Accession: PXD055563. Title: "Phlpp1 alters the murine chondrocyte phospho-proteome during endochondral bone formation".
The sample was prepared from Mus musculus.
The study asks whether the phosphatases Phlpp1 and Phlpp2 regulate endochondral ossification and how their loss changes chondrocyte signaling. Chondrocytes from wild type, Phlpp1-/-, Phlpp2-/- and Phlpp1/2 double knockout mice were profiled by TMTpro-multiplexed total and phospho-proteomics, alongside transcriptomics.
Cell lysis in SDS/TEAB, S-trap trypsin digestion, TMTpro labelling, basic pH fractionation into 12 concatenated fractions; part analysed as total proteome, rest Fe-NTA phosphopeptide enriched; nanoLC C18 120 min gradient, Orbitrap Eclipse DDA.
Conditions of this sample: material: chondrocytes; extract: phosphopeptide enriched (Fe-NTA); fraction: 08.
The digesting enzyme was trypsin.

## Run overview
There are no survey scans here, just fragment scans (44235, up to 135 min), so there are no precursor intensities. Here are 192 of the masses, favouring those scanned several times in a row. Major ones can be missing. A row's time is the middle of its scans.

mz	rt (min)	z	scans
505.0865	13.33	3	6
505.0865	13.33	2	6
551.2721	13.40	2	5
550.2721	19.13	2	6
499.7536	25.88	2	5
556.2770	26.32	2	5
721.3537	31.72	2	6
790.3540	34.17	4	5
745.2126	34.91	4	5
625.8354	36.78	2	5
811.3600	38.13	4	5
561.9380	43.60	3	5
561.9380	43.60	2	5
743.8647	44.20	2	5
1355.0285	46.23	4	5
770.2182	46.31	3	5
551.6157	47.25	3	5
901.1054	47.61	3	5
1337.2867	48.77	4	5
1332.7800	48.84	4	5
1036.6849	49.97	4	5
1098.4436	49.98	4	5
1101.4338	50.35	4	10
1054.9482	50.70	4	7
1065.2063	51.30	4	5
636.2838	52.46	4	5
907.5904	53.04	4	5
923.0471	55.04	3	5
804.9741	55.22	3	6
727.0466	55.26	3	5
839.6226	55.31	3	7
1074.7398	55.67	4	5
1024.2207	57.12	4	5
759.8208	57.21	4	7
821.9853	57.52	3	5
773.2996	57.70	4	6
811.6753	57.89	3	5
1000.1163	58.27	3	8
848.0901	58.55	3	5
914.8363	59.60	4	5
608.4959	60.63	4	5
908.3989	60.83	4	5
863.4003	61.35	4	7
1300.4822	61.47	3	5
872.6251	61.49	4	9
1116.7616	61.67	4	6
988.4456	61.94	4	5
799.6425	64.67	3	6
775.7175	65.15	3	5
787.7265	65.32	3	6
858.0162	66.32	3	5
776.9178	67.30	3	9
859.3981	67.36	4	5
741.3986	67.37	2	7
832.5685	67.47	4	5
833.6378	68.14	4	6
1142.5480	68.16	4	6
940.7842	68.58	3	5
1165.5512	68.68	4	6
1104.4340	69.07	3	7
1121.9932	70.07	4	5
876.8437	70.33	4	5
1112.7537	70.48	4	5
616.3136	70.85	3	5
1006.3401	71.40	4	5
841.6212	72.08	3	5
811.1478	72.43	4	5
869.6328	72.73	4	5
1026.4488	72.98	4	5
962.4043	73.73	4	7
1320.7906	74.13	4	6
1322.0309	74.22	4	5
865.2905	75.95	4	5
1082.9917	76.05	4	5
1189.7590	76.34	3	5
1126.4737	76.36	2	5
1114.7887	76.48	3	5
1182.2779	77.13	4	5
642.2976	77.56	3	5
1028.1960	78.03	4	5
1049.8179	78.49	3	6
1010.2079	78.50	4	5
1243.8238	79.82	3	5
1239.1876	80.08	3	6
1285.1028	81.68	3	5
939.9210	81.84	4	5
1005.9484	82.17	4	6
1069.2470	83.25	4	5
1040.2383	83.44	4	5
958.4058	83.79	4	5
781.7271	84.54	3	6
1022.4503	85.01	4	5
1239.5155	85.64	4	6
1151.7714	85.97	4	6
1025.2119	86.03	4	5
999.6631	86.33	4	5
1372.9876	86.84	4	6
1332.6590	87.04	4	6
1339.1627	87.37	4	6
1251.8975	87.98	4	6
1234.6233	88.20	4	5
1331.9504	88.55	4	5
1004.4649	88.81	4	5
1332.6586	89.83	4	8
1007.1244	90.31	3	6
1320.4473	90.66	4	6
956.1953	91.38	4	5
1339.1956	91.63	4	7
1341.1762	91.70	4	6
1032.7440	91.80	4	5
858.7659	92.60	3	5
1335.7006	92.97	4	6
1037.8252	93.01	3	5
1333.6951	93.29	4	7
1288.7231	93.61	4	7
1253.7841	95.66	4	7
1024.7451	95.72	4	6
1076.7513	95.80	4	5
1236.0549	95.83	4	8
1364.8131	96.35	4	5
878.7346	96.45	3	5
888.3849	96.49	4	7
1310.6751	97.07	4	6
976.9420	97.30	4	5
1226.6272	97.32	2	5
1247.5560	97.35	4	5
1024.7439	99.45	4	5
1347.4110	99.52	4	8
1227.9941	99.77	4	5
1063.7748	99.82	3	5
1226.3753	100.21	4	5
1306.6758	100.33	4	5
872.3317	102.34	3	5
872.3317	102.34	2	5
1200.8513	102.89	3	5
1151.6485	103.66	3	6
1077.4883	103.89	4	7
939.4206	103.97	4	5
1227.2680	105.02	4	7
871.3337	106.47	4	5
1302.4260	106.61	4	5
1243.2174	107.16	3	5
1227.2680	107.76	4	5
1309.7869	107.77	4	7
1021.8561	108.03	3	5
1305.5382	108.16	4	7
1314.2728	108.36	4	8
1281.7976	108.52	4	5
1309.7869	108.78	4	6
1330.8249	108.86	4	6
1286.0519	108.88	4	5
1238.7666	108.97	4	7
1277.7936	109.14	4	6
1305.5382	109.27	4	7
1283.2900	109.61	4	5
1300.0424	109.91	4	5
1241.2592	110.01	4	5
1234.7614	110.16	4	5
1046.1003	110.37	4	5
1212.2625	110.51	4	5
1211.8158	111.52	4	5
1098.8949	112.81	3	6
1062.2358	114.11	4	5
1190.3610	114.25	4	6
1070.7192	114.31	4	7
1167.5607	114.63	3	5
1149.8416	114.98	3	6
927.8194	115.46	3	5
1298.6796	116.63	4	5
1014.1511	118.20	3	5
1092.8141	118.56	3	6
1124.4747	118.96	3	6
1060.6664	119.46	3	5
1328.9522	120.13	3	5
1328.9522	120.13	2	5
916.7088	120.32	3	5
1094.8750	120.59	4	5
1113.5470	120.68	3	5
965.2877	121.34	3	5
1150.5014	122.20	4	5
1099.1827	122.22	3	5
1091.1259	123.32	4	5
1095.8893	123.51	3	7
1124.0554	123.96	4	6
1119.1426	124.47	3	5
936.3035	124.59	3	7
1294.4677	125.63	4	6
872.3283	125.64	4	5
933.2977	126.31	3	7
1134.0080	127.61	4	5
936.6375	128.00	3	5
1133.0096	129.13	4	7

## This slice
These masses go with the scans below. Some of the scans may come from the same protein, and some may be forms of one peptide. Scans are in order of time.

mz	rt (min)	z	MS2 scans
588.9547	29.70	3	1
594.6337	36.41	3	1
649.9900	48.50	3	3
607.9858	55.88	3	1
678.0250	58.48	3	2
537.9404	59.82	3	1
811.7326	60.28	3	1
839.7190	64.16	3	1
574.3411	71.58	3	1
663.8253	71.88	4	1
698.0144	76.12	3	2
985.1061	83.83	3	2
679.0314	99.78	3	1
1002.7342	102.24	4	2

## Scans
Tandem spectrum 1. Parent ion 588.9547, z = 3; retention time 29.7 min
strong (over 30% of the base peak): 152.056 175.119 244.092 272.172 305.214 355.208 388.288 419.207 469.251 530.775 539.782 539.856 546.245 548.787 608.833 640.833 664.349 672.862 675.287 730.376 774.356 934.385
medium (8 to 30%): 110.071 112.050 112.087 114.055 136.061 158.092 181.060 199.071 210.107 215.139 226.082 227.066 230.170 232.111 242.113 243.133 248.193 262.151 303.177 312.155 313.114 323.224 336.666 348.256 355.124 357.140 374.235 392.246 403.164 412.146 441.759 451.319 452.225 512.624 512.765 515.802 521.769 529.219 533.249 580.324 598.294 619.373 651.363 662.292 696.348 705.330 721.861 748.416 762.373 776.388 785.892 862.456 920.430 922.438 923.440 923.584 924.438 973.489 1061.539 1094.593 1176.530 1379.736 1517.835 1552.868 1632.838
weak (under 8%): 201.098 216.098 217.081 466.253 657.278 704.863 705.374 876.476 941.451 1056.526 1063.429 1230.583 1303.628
Candidates:
1) (+42.01)-AQDQGEK(+304.21)ENPM(+15.99)R - 90%
Explained peaks: 175.12 = y1 | 419.21 = y3 | 210.11 = y3++ | 533.25 = y4 | 662.29 = y5 | 1094.59 = y6 | 640.83 = y8++ | 704.86 = y9++ | 762.37 = y10++ | 114.06 = b1 | 242.11 = b2 | 357.14 = b3 | 158.09 = y1-NH3 | 355.21 = y3-CH4SO | 469.25 = y4-CH4SO | 598.29 = y5-CH4SO | 608.83 = y8-CH4SO++ | 672.86 = y9-CH4SO++ | 696.35 = y9-NH3++ | 730.38 = y10-CH4SO++ | 112.09 = imm(R-NH3) | 305.21 = whole tag

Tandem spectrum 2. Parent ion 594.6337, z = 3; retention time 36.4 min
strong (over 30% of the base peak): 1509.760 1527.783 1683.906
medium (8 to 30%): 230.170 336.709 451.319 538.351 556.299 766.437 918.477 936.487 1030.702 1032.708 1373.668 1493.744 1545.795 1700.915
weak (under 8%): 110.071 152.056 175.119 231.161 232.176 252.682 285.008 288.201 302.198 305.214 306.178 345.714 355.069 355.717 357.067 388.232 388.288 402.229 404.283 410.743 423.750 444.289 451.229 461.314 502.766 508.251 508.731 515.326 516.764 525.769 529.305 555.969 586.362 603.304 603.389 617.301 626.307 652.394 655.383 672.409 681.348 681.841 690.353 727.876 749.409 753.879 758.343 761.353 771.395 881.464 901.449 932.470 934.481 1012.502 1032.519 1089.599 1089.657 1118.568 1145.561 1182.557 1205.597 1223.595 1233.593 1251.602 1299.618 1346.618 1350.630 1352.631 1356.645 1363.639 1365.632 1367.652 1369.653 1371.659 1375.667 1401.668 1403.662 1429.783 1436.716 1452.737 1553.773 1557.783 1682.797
Candidates:
1) (+304.21)-RAAS(+79.97)MDNNSK(+304.21) - 99%
Explained peaks: 451.32 = y1 | 538.35 = y2 | 652.39 = y3 | 766.44 = y4 | 881.46 = y5 | 1012.50 = y6 | 461.31 = b1 | 231.16 = b1++ | 603.39 = b3 | 302.20 = b3++ | 508.73 = b6++ | 749.41 = y4-NH3 | 1223.60 = y9-H3PO4 | 515.33 = b2-NH3 | 586.36 = b3-NH3 | 672.41 = b4-H3PO4 | 336.71 = b4-H3PO4++ | 402.23 = b5-H3PO4++ | 918.48 = b6-H3PO4 | 1032.52 = b7-H3PO4 | 516.76 = b7-H3PO4++ | 1233.59 = b9-H3PO4 | 617.30 = b9-H3PO4++ | 305.21 = whole tag

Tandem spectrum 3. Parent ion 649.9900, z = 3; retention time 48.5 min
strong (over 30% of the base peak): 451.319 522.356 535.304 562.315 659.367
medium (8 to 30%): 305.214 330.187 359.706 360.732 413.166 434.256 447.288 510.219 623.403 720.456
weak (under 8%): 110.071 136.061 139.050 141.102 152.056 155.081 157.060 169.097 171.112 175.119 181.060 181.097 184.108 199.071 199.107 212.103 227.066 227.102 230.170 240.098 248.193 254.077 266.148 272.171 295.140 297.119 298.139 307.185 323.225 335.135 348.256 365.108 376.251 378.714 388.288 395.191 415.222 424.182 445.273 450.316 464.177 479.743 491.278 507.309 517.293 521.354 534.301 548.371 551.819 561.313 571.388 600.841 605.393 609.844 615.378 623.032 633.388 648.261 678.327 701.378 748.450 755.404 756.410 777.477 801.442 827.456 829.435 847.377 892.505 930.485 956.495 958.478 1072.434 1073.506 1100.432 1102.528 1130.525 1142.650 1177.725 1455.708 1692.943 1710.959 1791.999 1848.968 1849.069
Candidates:
1) (+304.21)-ETPS(+79.97)QEN(+0.98)GPTAK(+304.21) - 90%
Explained peaks: 451.32 = y1 | 522.36 = y2 | 623.40 = y3 | 720.46 = y4 | 360.73 = y4++ | 777.48 = y5 | 892.51 = y6 | 434.26 = b1 | 535.30 = b2 | 605.39 = y3-H2O | 517.29 = b2-H2O | 701.38 = b4-H3PO4 | 829.44 = b5-H3PO4 | 958.48 = b6-H3PO4 | 1073.51 = b7-H3PO4 | 1130.53 = b8-H3PO4 | 507.31 = a2 | 305.21 = whole tag

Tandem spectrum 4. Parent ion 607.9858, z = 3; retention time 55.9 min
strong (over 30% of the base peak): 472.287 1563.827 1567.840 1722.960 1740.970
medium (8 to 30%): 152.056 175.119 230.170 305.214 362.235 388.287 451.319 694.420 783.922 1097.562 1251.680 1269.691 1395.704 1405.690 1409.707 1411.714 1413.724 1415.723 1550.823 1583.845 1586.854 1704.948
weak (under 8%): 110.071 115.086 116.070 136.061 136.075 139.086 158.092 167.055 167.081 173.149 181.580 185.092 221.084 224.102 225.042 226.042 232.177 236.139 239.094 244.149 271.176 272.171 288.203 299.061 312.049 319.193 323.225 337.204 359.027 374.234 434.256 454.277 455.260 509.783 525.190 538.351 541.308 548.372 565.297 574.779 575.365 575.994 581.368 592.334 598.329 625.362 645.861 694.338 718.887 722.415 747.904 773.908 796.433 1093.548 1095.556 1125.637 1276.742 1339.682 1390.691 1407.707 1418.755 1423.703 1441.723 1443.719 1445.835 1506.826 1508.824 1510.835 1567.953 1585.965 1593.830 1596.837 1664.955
Candidates:
1) (+304.21)-EMEK(+304.21)GS(+79.97)PSLR - 90%
Explained peaks: 175.12 = y1 | 288.20 = y2 | 472.29 = y4 | 434.26 = b1 | 565.30 = b2 | 694.34 = b3 | 592.33 = b5++ | 158.09 = y1-NH3 | 271.18 = y2-NH3 | 454.28 = y4-H2O | 455.26 = y4-NH3 | 541.31 = y5-H3PO4 | 598.33 = y6-H3PO4 | 645.86 = y9-H3PO4++ | 718.89 = b8-H3PO4++ | 305.21 = whole tag

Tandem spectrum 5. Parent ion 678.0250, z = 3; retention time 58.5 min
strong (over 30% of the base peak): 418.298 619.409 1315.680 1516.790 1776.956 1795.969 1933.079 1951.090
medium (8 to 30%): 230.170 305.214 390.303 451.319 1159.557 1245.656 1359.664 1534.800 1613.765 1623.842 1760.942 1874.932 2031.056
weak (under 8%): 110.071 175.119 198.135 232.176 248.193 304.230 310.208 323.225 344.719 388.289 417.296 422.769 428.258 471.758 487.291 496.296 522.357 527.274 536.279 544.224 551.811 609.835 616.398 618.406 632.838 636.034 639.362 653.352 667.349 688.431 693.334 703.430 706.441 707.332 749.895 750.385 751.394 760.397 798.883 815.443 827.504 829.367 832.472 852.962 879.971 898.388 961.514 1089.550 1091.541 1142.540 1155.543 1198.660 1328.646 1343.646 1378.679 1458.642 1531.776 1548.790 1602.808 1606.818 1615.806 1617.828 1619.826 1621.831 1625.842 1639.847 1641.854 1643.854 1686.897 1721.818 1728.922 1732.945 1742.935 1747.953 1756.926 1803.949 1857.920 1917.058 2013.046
Candidates:
1) (+304.21)-LPTSEEERS(+79.97)PAK(+304.21) - 99%
Explained peaks: 451.32 = y1 | 522.36 = y2 | 619.41 = y3 | 310.21 = y3++ | 471.76 = y5++ | 536.28 = y6++ | 418.30 = b1 | 616.40 = b3 | 703.43 = b4 | 832.47 = b5 | 961.51 = b6 | 707.33 = b9++ | 688.43 = y4-H3PO4 | 344.72 = y4-H3PO4++ | 422.77 = y5-H3PO4++ | 487.29 = y6-H3PO4++ | 527.27 = y6-H2O++ | 551.81 = y7-H3PO4++ | 1516.79 = y11-H3PO4 | 798.88 = y11-H2O++ | 1315.68 = b9-H3PO4 | 390.30 = a1 | 544.22 = int PTSEE | 305.21 = whole tag

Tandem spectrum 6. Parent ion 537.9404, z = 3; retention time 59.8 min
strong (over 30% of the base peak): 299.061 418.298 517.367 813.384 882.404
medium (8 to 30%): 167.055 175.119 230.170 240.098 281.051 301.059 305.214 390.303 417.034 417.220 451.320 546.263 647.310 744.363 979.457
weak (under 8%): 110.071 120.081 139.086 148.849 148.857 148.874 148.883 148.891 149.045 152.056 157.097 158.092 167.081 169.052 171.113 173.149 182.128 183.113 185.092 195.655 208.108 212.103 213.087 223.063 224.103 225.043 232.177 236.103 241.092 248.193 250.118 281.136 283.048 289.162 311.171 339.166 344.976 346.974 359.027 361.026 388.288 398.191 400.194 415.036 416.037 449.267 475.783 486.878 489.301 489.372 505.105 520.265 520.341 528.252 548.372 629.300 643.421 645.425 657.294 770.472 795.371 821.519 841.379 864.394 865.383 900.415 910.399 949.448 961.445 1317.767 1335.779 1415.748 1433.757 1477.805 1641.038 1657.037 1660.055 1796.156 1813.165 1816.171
Candidates:
1) (+304.21)-IVPSS(+79.97)PTEQGGR - 95%
Explained peaks: 175.12 = y1 | 289.16 = y3 | 417.22 = y4 | 546.26 = y5 | 647.31 = y6 | 744.36 = y7 | 418.30 = b1 | 517.37 = b2 | 158.09 = y1-NH3 | 400.19 = y4-NH3 | 528.25 = y5-H2O | 629.30 = y6-H2O | 813.38 = y8-H3PO4 | 900.42 = y9-H3PO4 | 770.47 = b5-H3PO4 | 390.30 = a1 | 489.37 = a2 | 157.10 = int PS-CO | 167.08 = int PS-H2O | 185.09 = int PS | 305.21 = whole tag

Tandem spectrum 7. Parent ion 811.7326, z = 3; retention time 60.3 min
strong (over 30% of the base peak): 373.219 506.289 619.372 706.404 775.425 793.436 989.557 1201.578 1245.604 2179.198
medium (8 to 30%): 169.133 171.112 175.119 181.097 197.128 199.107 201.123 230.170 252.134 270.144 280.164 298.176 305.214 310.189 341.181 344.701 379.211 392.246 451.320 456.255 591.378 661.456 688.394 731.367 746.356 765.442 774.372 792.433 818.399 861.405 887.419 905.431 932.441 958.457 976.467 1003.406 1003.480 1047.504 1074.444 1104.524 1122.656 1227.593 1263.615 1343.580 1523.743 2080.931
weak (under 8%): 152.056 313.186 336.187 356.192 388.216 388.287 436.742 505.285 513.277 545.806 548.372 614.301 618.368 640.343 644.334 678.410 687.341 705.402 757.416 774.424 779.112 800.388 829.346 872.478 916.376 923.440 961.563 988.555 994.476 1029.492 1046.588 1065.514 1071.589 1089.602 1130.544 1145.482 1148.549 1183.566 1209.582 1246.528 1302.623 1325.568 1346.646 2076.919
Candidates:
1) (+304.21)-SNISSPVTPTAASSSSTT(+79.97)PTR - 90%
Explained peaks: 175.12 = y1 | 373.22 = y3 | 829.35 = y7 | 916.38 = y8 | 1003.41 = y9 | 1074.44 = y10 | 1145.48 = y11 | 1246.53 = y12 | 1343.58 = y13 | 392.25 = b1 | 506.29 = b2 | 619.37 = b3 | 706.40 = b4 | 793.44 = b5 | 989.56 = b7 | 356.19 = y3-NH3 | 456.26 = y4-H3PO4 | 644.33 = y6-H3PO4 | 731.37 = y7-H3PO4 | 818.40 = y8-H3PO4 | 905.43 = y9-H3PO4 | 976.47 = y10-H3PO4 | 1047.50 = y11-H3PO4 | 1148.55 = y12-H3PO4 | 1245.60 = y13-H3PO4 | 1325.57 = y13-H2O | 1346.65 = y14-H3PO4 | 688.39 = b4-H2O | 775.43 = b5-H2O | 872.48 = b6-H2O | 591.38 = a3 | 678.41 = a4 | 765.44 = a5 | 961.56 = a7 | 169.13 = int PV-CO | 171.11 = int TP-CO | 181.10 = int TP-H2O | 197.13 = int PV | 199.11 = int TP | 201.12 = int IS | 252.13 = int PTA-H2O | 270.14 = int PTA | 280.16 = int PVT-H2O | 298.18 = int PVT | 341.18 = int PTAA | 305.21 = whole tag

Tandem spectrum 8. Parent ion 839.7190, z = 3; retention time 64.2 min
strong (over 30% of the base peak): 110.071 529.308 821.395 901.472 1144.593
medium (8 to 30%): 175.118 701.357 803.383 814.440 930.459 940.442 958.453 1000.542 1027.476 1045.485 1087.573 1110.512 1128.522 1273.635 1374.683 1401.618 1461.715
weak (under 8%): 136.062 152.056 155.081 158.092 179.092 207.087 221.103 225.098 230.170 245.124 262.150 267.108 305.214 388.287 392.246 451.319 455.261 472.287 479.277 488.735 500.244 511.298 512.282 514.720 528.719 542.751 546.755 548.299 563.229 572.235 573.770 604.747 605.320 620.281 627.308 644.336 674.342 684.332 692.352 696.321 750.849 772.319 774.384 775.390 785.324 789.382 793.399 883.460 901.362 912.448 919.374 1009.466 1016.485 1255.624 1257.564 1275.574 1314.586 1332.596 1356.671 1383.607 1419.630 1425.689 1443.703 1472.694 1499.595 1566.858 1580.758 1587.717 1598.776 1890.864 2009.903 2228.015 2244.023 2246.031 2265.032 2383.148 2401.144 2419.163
Candidates:
1) (+304.21)-SSS(+79.97)GSEHSTEGSVSLGDGPLSR - 90%
Explained peaks: 175.12 = y1 | 262.15 = y2 | 472.29 = y4 | 529.31 = y5 | 644.34 = y6 | 701.36 = y7 | 814.44 = y8 | 901.47 = y9 | 1000.54 = y10 | 1087.57 = y11 | 1144.59 = y12 | 1273.64 = y13 | 1374.68 = y14 | 1461.72 = y15 | 1598.78 = y16 | 392.25 = b1 | 479.28 = b2 | 919.37 = b6 | 528.72 = b7++ | 572.24 = b8++ | 158.09 = y1-NH3 | 245.12 = y2-NH3 | 455.26 = y4-NH3 | 511.30 = y5-H2O | 512.28 = y5-NH3 | 627.31 = y6-NH3 | 684.33 = y7-NH3 | 883.46 = y9-H2O | 1255.62 = y13-H2O | 1356.67 = y14-H2O | 1443.70 = y15-H2O | 1580.76 = y16-H2O | 548.30 = b3-H3PO4 | 605.32 = b4-H3PO4 | 692.35 = b5-H3PO4 | 772.32 = b5-H2O | 821.40 = b6-H3PO4 | 901.36 = b6-H2O | 958.45 = b7-H3PO4 | 1045.49 = b8-H3PO4 | 563.23 = b8-H2O++ | 573.77 = b9-H3PO4++ | 1275.57 = b10-H3PO4 | 1332.60 = b11-H3PO4 | 1419.63 = b12-H3PO4 | 1499.60 = b12-H2O | 1890.86 = b17-H3PO4 | 155.08 = int GP | 207.09 = int HS-H2O | 225.10 = int HS | 267.11 = int EH | 110.07 = imm(H) | 305.21 = whole tag

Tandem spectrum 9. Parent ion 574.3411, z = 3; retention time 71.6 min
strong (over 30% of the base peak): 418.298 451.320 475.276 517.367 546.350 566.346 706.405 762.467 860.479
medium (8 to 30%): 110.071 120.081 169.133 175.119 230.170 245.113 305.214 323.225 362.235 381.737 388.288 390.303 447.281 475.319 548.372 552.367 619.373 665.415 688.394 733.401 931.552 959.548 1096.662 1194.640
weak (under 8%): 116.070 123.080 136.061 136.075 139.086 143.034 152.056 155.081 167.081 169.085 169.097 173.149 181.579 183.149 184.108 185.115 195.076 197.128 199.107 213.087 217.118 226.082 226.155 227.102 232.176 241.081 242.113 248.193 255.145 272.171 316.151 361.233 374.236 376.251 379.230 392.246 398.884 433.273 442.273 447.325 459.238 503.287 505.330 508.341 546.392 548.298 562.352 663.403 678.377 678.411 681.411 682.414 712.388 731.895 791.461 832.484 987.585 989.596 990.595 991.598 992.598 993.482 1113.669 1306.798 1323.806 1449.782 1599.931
Candidates:
1) (+304.21)-LSGGSPGVPVDK(+304.21) - 99%
Explained peaks: 451.32 = y1 | 566.35 = y2 | 665.42 = y3 | 762.47 = y4 | 381.74 = y4++ | 418.30 = b1 | 505.33 = b2 | 562.35 = b3 | 619.37 = b4 | 706.41 = b5 | 860.48 = b7 | 959.55 = b8 | 688.39 = b5-H2O | 390.30 = a1 | 678.41 = a5 | 832.48 = a7 | 931.55 = a8 | 242.11 = int GSP | 305.21 = whole tag

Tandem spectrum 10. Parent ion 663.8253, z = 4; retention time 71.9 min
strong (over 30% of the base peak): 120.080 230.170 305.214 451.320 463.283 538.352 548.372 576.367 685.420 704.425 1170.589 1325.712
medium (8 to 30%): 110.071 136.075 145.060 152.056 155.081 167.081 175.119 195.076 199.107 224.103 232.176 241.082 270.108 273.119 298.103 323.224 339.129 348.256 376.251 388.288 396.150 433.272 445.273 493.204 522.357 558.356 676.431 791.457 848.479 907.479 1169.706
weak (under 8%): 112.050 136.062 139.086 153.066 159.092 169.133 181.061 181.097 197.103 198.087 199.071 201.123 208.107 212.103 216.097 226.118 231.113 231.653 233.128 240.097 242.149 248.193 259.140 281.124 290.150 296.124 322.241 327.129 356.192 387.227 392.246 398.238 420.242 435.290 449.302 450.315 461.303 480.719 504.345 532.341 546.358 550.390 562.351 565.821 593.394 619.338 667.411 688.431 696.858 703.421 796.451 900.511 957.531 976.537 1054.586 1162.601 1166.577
Candidates:
1) (+304.21)-ASLQSGQEGPGDS(+79.97)PGSQFSK(+304.21) - 99%
Explained peaks: 451.32 = y1 | 538.35 = y2 | 685.42 = y3 | 900.51 = y5 | 957.53 = y6 | 1054.59 = y7 | 376.25 = b1 | 463.28 = b2 | 576.37 = b3 | 704.43 = b4 | 791.46 = b5 | 848.48 = b6 | 976.54 = b7 | 1162.60 = b9 | 667.41 = y3-H2O | 796.45 = y4-NH3 | 398.24 = y4-H2O++ | 696.86 = y11-H3PO4++ | 445.27 = b2-H2O | 558.36 = b3-H2O | 348.26 = a1 | 435.29 = a2 | 548.37 = a3 | 676.43 = a4 | 145.06 = int SG | 155.08 = int GP | 198.09 = int QS-H2O | 201.12 = int SL | 212.10 = int GPG | 216.10 = int QS | 242.15 = int LQ | 270.11 = int PGD | 273.12 = int QSG | 327.13 = int GPGD | 120.08 = imm(F) | 305.21 = whole tag

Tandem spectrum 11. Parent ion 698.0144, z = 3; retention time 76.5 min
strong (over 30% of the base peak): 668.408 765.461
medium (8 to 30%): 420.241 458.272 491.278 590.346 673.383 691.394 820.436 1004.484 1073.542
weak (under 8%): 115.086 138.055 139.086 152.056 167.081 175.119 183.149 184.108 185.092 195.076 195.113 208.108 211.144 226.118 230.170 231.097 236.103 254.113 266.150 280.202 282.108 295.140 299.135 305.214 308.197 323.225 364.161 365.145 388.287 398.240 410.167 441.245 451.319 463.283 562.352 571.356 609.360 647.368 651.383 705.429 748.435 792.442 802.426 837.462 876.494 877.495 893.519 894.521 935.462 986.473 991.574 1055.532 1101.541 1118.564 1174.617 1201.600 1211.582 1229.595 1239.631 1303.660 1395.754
Candidates:
1) (+304.21)-DAVTEDS(+79.97)PQPPLPSVR - 99%
Explained peaks: 175.12 = y1 | 458.27 = y4 | 571.36 = y5 | 668.41 = y6 | 765.46 = y7 | 893.52 = y8 | 420.24 = b1 | 491.28 = b2 | 590.35 = b3 | 691.39 = b4 | 820.44 = b5 | 935.46 = b6 | 441.25 = y4-NH3 | 651.38 = y6-NH3 | 748.44 = y7-NH3 | 876.49 = y8-NH3 | 1174.62 = y11-H3PO4 | 1303.66 = y12-H3PO4 | 673.38 = b4-H2O | 802.43 = b5-H2O | 1004.48 = b7-H3PO4 | 1101.54 = b8-H3PO4 | 1229.60 = b9-H3PO4 | 463.28 = a2 | 562.35 = a3 | 792.44 = a5 | 167.08 = int PS-H2O | 183.15 = int PL-CO | 185.09 = int PS | 195.11 = int PP | 211.14 = int PL | 226.12 = int PQ | 231.10 = int TE | 308.20 = int PPL | 305.21 = whole tag

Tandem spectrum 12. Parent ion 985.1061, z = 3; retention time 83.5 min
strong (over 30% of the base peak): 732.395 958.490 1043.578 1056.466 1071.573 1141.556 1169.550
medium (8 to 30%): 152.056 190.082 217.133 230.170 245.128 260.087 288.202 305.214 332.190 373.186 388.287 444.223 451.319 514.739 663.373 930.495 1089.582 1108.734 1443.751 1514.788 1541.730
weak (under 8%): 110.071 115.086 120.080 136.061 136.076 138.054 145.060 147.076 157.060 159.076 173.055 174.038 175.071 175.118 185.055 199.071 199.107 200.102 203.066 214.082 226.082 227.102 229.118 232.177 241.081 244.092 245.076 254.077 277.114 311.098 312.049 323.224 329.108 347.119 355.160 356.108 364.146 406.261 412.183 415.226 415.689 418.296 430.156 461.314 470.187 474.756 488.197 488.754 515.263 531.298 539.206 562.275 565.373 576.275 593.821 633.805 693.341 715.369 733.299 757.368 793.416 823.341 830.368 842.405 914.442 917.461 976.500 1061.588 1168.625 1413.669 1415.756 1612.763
Candidates:
1) (+304.21)-RSDS(+79.97)PEIPFQAATGSSDGLDSSSSGN - 99%
Explained peaks: 190.08 = y2 | 277.11 = y3 | 364.15 = y4 | 823.34 = y9 | 461.31 = b1 | 663.37 = b3 | 332.19 = b3++ | 830.37 = b4 | 415.69 = b4++ | 1056.47 = b6 | 1169.55 = b7 | 633.81 = b8++ | 1413.67 = b9 | 1541.73 = b10 | 1612.76 = b11 | 842.41 = b12++ | 173.06 = y2-NH3 | 260.09 = y3-NH3 | 347.12 = y4-NH3 | 732.40 = b4-H3PO4 | 415.23 = b5-H3PO4++ | 958.49 = b6-H3PO4 | 1071.57 = b7-H3PO4 | 576.28 = b7-H2O++ | 1168.63 = b8-H3PO4 | 1443.75 = b10-H3PO4 | 1514.79 = b11-H3PO4 | 793.42 = b12-H3PO4++ | 1141.56 = a7 | 145.06 = int GS | 147.08 = int SS-CO | 157.06 = int SS-H2O | 159.08 = int TG | 175.07 = int SS | 185.06 = int SD-H2O | 199.11 = int PE-CO | 200.10 = int QA | 203.07 = int SD | 217.13 = int PF-CO | 227.10 = int PE | 229.12 = int LD | 245.13 = int PF | 373.19 = int PFQ | 444.22 = int PFQA | 515.26 = int PFQAA | 120.08 = imm(F) | 305.21 = whole tag

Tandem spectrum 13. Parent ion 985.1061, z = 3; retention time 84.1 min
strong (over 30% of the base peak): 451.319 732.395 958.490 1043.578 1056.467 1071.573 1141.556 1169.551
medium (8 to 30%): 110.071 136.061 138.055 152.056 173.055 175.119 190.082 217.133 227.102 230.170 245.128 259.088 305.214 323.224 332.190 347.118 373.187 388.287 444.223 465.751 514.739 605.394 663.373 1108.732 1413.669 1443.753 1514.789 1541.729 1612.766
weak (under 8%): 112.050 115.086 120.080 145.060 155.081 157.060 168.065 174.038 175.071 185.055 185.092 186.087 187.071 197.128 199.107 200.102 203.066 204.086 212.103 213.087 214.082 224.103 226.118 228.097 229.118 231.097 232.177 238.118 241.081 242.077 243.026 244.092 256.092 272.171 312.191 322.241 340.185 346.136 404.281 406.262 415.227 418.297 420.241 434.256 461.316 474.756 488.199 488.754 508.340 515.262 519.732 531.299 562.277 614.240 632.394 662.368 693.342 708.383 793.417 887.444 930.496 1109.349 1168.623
Same precursor as scan 12. Recurring here: that scan's b3, b3++, b6, b7, b9, b10, b11 and y2.
Candidates:
1) (+304.21)-RSDS(+79.97)PEIPFQAATGSSDGLDSSSSGN - 90%
Explained peaks: 190.08 = y2 | 461.32 = b1 | 663.37 = b3 | 332.19 = b3++ | 1056.47 = b6 | 1169.55 = b7 | 1413.67 = b9 | 1541.73 = b10 | 1612.77 = b11 | 173.06 = y2-NH3 | 346.14 = y4-H2O | 347.12 = y4-NH3 | 732.40 = b4-H3PO4 | 415.23 = b5-H3PO4++ | 958.49 = b6-H3PO4 | 519.73 = b6-H2O++ | 1071.57 = b7-H3PO4 | 1168.62 = b8-H3PO4 | 1443.75 = b10-H3PO4 | 1514.79 = b11-H3PO4 | 793.42 = b12-H3PO4++ | 1141.56 = a7 | 145.06 = int GS | 157.06 = int SS-H2O | 175.07 = int SS | 185.06 = int SD-H2O | 199.11 = int PE-CO | 200.10 = int QA | 203.07 = int SD | 217.13 = int PF-CO | 227.10 = int PE | 229.12 = int LD | 245.13 = int PF | 340.19 = int PEI | 373.19 = int PFQ | 444.22 = int PFQA | 515.26 = int PFQAA | 120.08 = imm(F) | 305.21 = whole tag

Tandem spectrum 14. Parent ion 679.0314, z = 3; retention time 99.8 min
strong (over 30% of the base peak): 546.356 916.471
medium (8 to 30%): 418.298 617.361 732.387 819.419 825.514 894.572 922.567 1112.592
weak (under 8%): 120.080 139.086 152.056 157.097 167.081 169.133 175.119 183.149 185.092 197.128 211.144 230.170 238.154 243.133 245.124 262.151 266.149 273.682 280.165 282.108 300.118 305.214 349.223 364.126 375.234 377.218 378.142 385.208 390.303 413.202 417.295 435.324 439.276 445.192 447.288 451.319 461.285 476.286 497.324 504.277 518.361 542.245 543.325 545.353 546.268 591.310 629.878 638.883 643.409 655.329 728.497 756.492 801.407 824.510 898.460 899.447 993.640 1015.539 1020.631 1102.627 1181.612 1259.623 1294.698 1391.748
Candidates:
1) (+304.21)-LQPLS(+79.97)PVPSDIEISR - 99%
Explained peaks: 175.12 = y1 | 262.15 = y2 | 375.23 = y3 | 504.28 = y4 | 617.36 = y5 | 732.39 = y6 | 819.42 = y7 | 916.47 = y8 | 1015.54 = y9 | 1112.59 = y10 | 418.30 = b1 | 546.36 = b2 | 643.41 = b3 | 756.49 = b4 | 245.12 = y2-NH3 | 801.41 = y7-H2O | 898.46 = y8-H2O | 899.45 = y8-NH3 | 1181.61 = y11-H3PO4 | 591.31 = y11-H3PO4++ | 1294.70 = y12-H3PO4 | 1391.75 = y13-H3PO4 | 825.51 = b5-H3PO4 | 922.57 = b6-H3PO4 | 390.30 = a1 | 518.36 = a2 | 728.50 = a4 | 157.10 = int PS-CO | 167.08 = int PS-H2O | 169.13 = int PV-CO | 183.15 = int PL-CO | 185.09 = int PS | 197.13 = int PV | 211.14 = int PL | 243.13 = int IE | 282.11 = int PSD-H2O | 300.12 = int PSD | 364.13 = int S(+79.97)PV | 378.14 = int PLS(+79.97) | 413.20 = int PSDI | 445.19 = int SDIE | 542.25 = int PSDIE | 655.33 = int PSDIEI | 305.21 = whole tag

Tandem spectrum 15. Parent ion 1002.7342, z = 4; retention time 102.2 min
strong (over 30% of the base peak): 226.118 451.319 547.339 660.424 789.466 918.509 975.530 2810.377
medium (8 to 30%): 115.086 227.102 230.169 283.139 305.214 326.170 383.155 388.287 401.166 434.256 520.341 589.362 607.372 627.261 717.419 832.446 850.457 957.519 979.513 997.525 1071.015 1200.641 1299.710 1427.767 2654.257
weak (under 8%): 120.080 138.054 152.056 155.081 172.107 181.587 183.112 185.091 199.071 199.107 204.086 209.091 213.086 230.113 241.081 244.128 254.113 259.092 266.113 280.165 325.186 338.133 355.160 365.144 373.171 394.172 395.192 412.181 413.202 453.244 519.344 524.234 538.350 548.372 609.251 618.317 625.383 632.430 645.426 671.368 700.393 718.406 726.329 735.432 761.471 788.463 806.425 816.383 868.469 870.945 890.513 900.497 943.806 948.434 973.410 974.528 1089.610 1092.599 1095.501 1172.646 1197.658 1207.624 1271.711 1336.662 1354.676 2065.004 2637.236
Candidates:
1) (+304.21)-ELLEEGPQVQPSSEPEVSSTQEDLFDQSS(+79.97)K(+304.21) - 98%
Explained peaks: 451.32 = y1 | 618.32 = y2 | 948.43 = y5 | 1095.50 = y6 | 434.26 = b1 | 547.34 = b2 | 660.42 = b3 | 789.47 = b4 | 918.51 = b5 | 975.53 = b6 | 1200.64 = b8 | 1299.71 = b9 | 1427.77 = b10 | 520.34 = y2-H3PO4 | 607.37 = y3-H3PO4 | 735.43 = y4-H3PO4 | 816.38 = y4-NH3 | 850.46 = y5-H3PO4 | 997.53 = y6-H3PO4 | 1354.68 = y9-H3PO4 | 900.50 = b5-H2O | 957.52 = b6-H2O | 519.34 = a2 | 632.43 = a3 | 761.47 = a4 | 890.51 = a5 | 1172.65 = a8 | 1271.71 = a9 | 155.08 = int GP | 185.09 = int PS | 199.11 = int EP-CO | 209.09 = int EP-H2O | 226.12 = int PQ | 227.10 = int EP | 230.11 = int TQ | 241.08 = int EE-H2O | 259.09 = int EE | 283.14 = int GPQ | 325.19 = int PQV | 326.17 = int PEV | 401.17 = int PSSE | 412.18 = int EGPQ | 413.20 = int PEVS | 453.24 = int PQVQ | 627.26 = int PSSEPE | 120.08 = imm(F) | 305.21 = whole tag

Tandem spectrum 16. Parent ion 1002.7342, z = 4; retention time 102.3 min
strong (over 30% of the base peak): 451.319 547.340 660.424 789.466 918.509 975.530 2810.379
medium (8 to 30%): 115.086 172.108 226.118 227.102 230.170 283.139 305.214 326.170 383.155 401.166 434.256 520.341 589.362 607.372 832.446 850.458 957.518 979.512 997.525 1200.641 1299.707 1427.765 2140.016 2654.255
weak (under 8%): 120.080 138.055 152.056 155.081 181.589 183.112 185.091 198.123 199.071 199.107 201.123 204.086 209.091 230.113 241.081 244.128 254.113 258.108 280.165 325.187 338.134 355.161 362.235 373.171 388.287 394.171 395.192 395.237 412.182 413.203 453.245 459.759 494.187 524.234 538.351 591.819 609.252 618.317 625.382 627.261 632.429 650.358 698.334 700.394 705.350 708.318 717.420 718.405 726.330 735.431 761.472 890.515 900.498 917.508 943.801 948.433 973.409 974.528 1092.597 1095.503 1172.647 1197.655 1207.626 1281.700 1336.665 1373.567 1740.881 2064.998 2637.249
Same precursor as scan 15 and at about the same time. Recurring here: scan 15's b6, b8, b9, b10, y1, y2, y5 and y6.
Candidates:
1) (+304.21)-ELLEEGPQVQPSSEPEVSSTQEDLFDQSS(+79.97)K(+304.21) - 90%
2) (+304.21)-ELLEEGPQVQPSSEPEVSSTQEDLFDQS(+79.97)SK(+304.21) - 10%
Explained peaks (first sequence): 451.32 = y1 | 618.32 = y2 | 705.35 = y3 | 948.43 = y5 | 1095.50 = y6 | 434.26 = b1 | 547.34 = b2 | 660.42 = b3 | 789.47 = b4 | 918.51 = b5 | 975.53 = b6 | 1200.64 = b8 | 1299.71 = b9 | 1427.77 = b10 | 520.34 = y2-H3PO4 | 607.37 = y3-H3PO4 | 735.43 = y4-H3PO4 | 850.46 = y5-H3PO4 | 997.53 = y6-H3PO4 | 900.50 = b5-H2O | 957.52 = b6-H2O | 1281.70 = b9-H2O | 632.43 = a3 | 761.47 = a4 | 890.52 = a5 | 1172.65 = a8 | 155.08 = int GP | 185.09 = int PS | 198.12 = int PQ-CO | 199.11 = int EP-CO | 209.09 = int EP-H2O | 226.12 = int PQ | 227.10 = int EP | 230.11 = int TQ | 258.11 = int QE | 283.14 = int GPQ | 325.19 = int PQV | 326.17 = int PEV | 401.17 = int PSSE | 412.18 = int EGPQ | 413.20 = int PEVS | 453.25 = int PQVQ | 627.26 = int PSSEPE | 120.08 = imm(F) | 305.21 = whole tag

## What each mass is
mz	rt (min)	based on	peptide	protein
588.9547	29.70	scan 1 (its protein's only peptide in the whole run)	(+42.01)-AQDQGEK(+304.21)ENPM(+15.99)R	Rpl11 (rests on one peptide)
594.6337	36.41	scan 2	(+304.21)-RAAS(+79.97)MDNNSK(+304.21)	Foxo1
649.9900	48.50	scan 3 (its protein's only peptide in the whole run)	(+304.21)-ETPS(+79.97)QEN(+0.98)GPTAK(+304.21)	Ppm1g (rests on one peptide)
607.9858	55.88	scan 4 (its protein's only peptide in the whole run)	(+304.21)-EMEK(+304.21)GS(+79.97)PSLR	Tbc1d14 (rests on one peptide)
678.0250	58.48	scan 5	(+304.21)-LPTSEEERS(+79.97)PAK(+304.21)	Tp53bp1
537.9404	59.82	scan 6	(+304.21)-IVPSS(+79.97)PTEQGGR	Tp53bp1
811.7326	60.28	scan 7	(+304.21)-SNISSPVTPTAASSSSTT(+79.97)PTR	Tp53bp1
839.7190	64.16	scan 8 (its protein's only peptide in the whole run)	(+304.21)-SSS(+79.97)GSEHSTEGSVSLGDGPLSR	Larp4 (rests on one peptide)
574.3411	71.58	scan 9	(+304.21)-LSGGSPGVPVDK(+304.21)	Mthfd1l
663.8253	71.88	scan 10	(+304.21)-ASLQSGQEGPGDS(+79.97)PGSQFSK(+304.21)	Foxo1
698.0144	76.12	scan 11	(+304.21)-DAVTEDS(+79.97)PQPPLPSVR	Tp53bp1
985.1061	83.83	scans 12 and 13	(+304.21)-RSDS(+79.97)PEIPFQAATGSSDGLDSSSSGN	Tp53bp1
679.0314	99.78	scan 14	(+304.21)-LQPLS(+79.97)PVPSDIEISR	Mthfd1l
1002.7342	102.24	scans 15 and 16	(+304.21)-ELLEEGPQVQPSSEPEVSSTQEDLFDQSS(+79.97)K(+304.21)	Tp53bp1

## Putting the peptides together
- Scans 2 and 10: 2 peptides of Forkhead box protein O1 (Foxo1, Q9R1E0). These scans cover residues 250-259 and 272-291 of its 652 residues.
- Scans 5, 6, 7, 11, 12, 13, 15 and 16: 6 peptides of TP53-binding protein 1 (Tp53bp1, P70399). These scans cover residues 286-315, 378-389, 816-831, 1456-1481, 1628-1648 and 1667-1678 of its 1969 residues.
- Scans 9 and 14: 2 peptides of Monofunctional C1-tetrahydrofolate synthase, mitochondrial (Mthfd1l, Q3V3R1). These scans cover residues 299-310 and 352-366 of its 977 residues.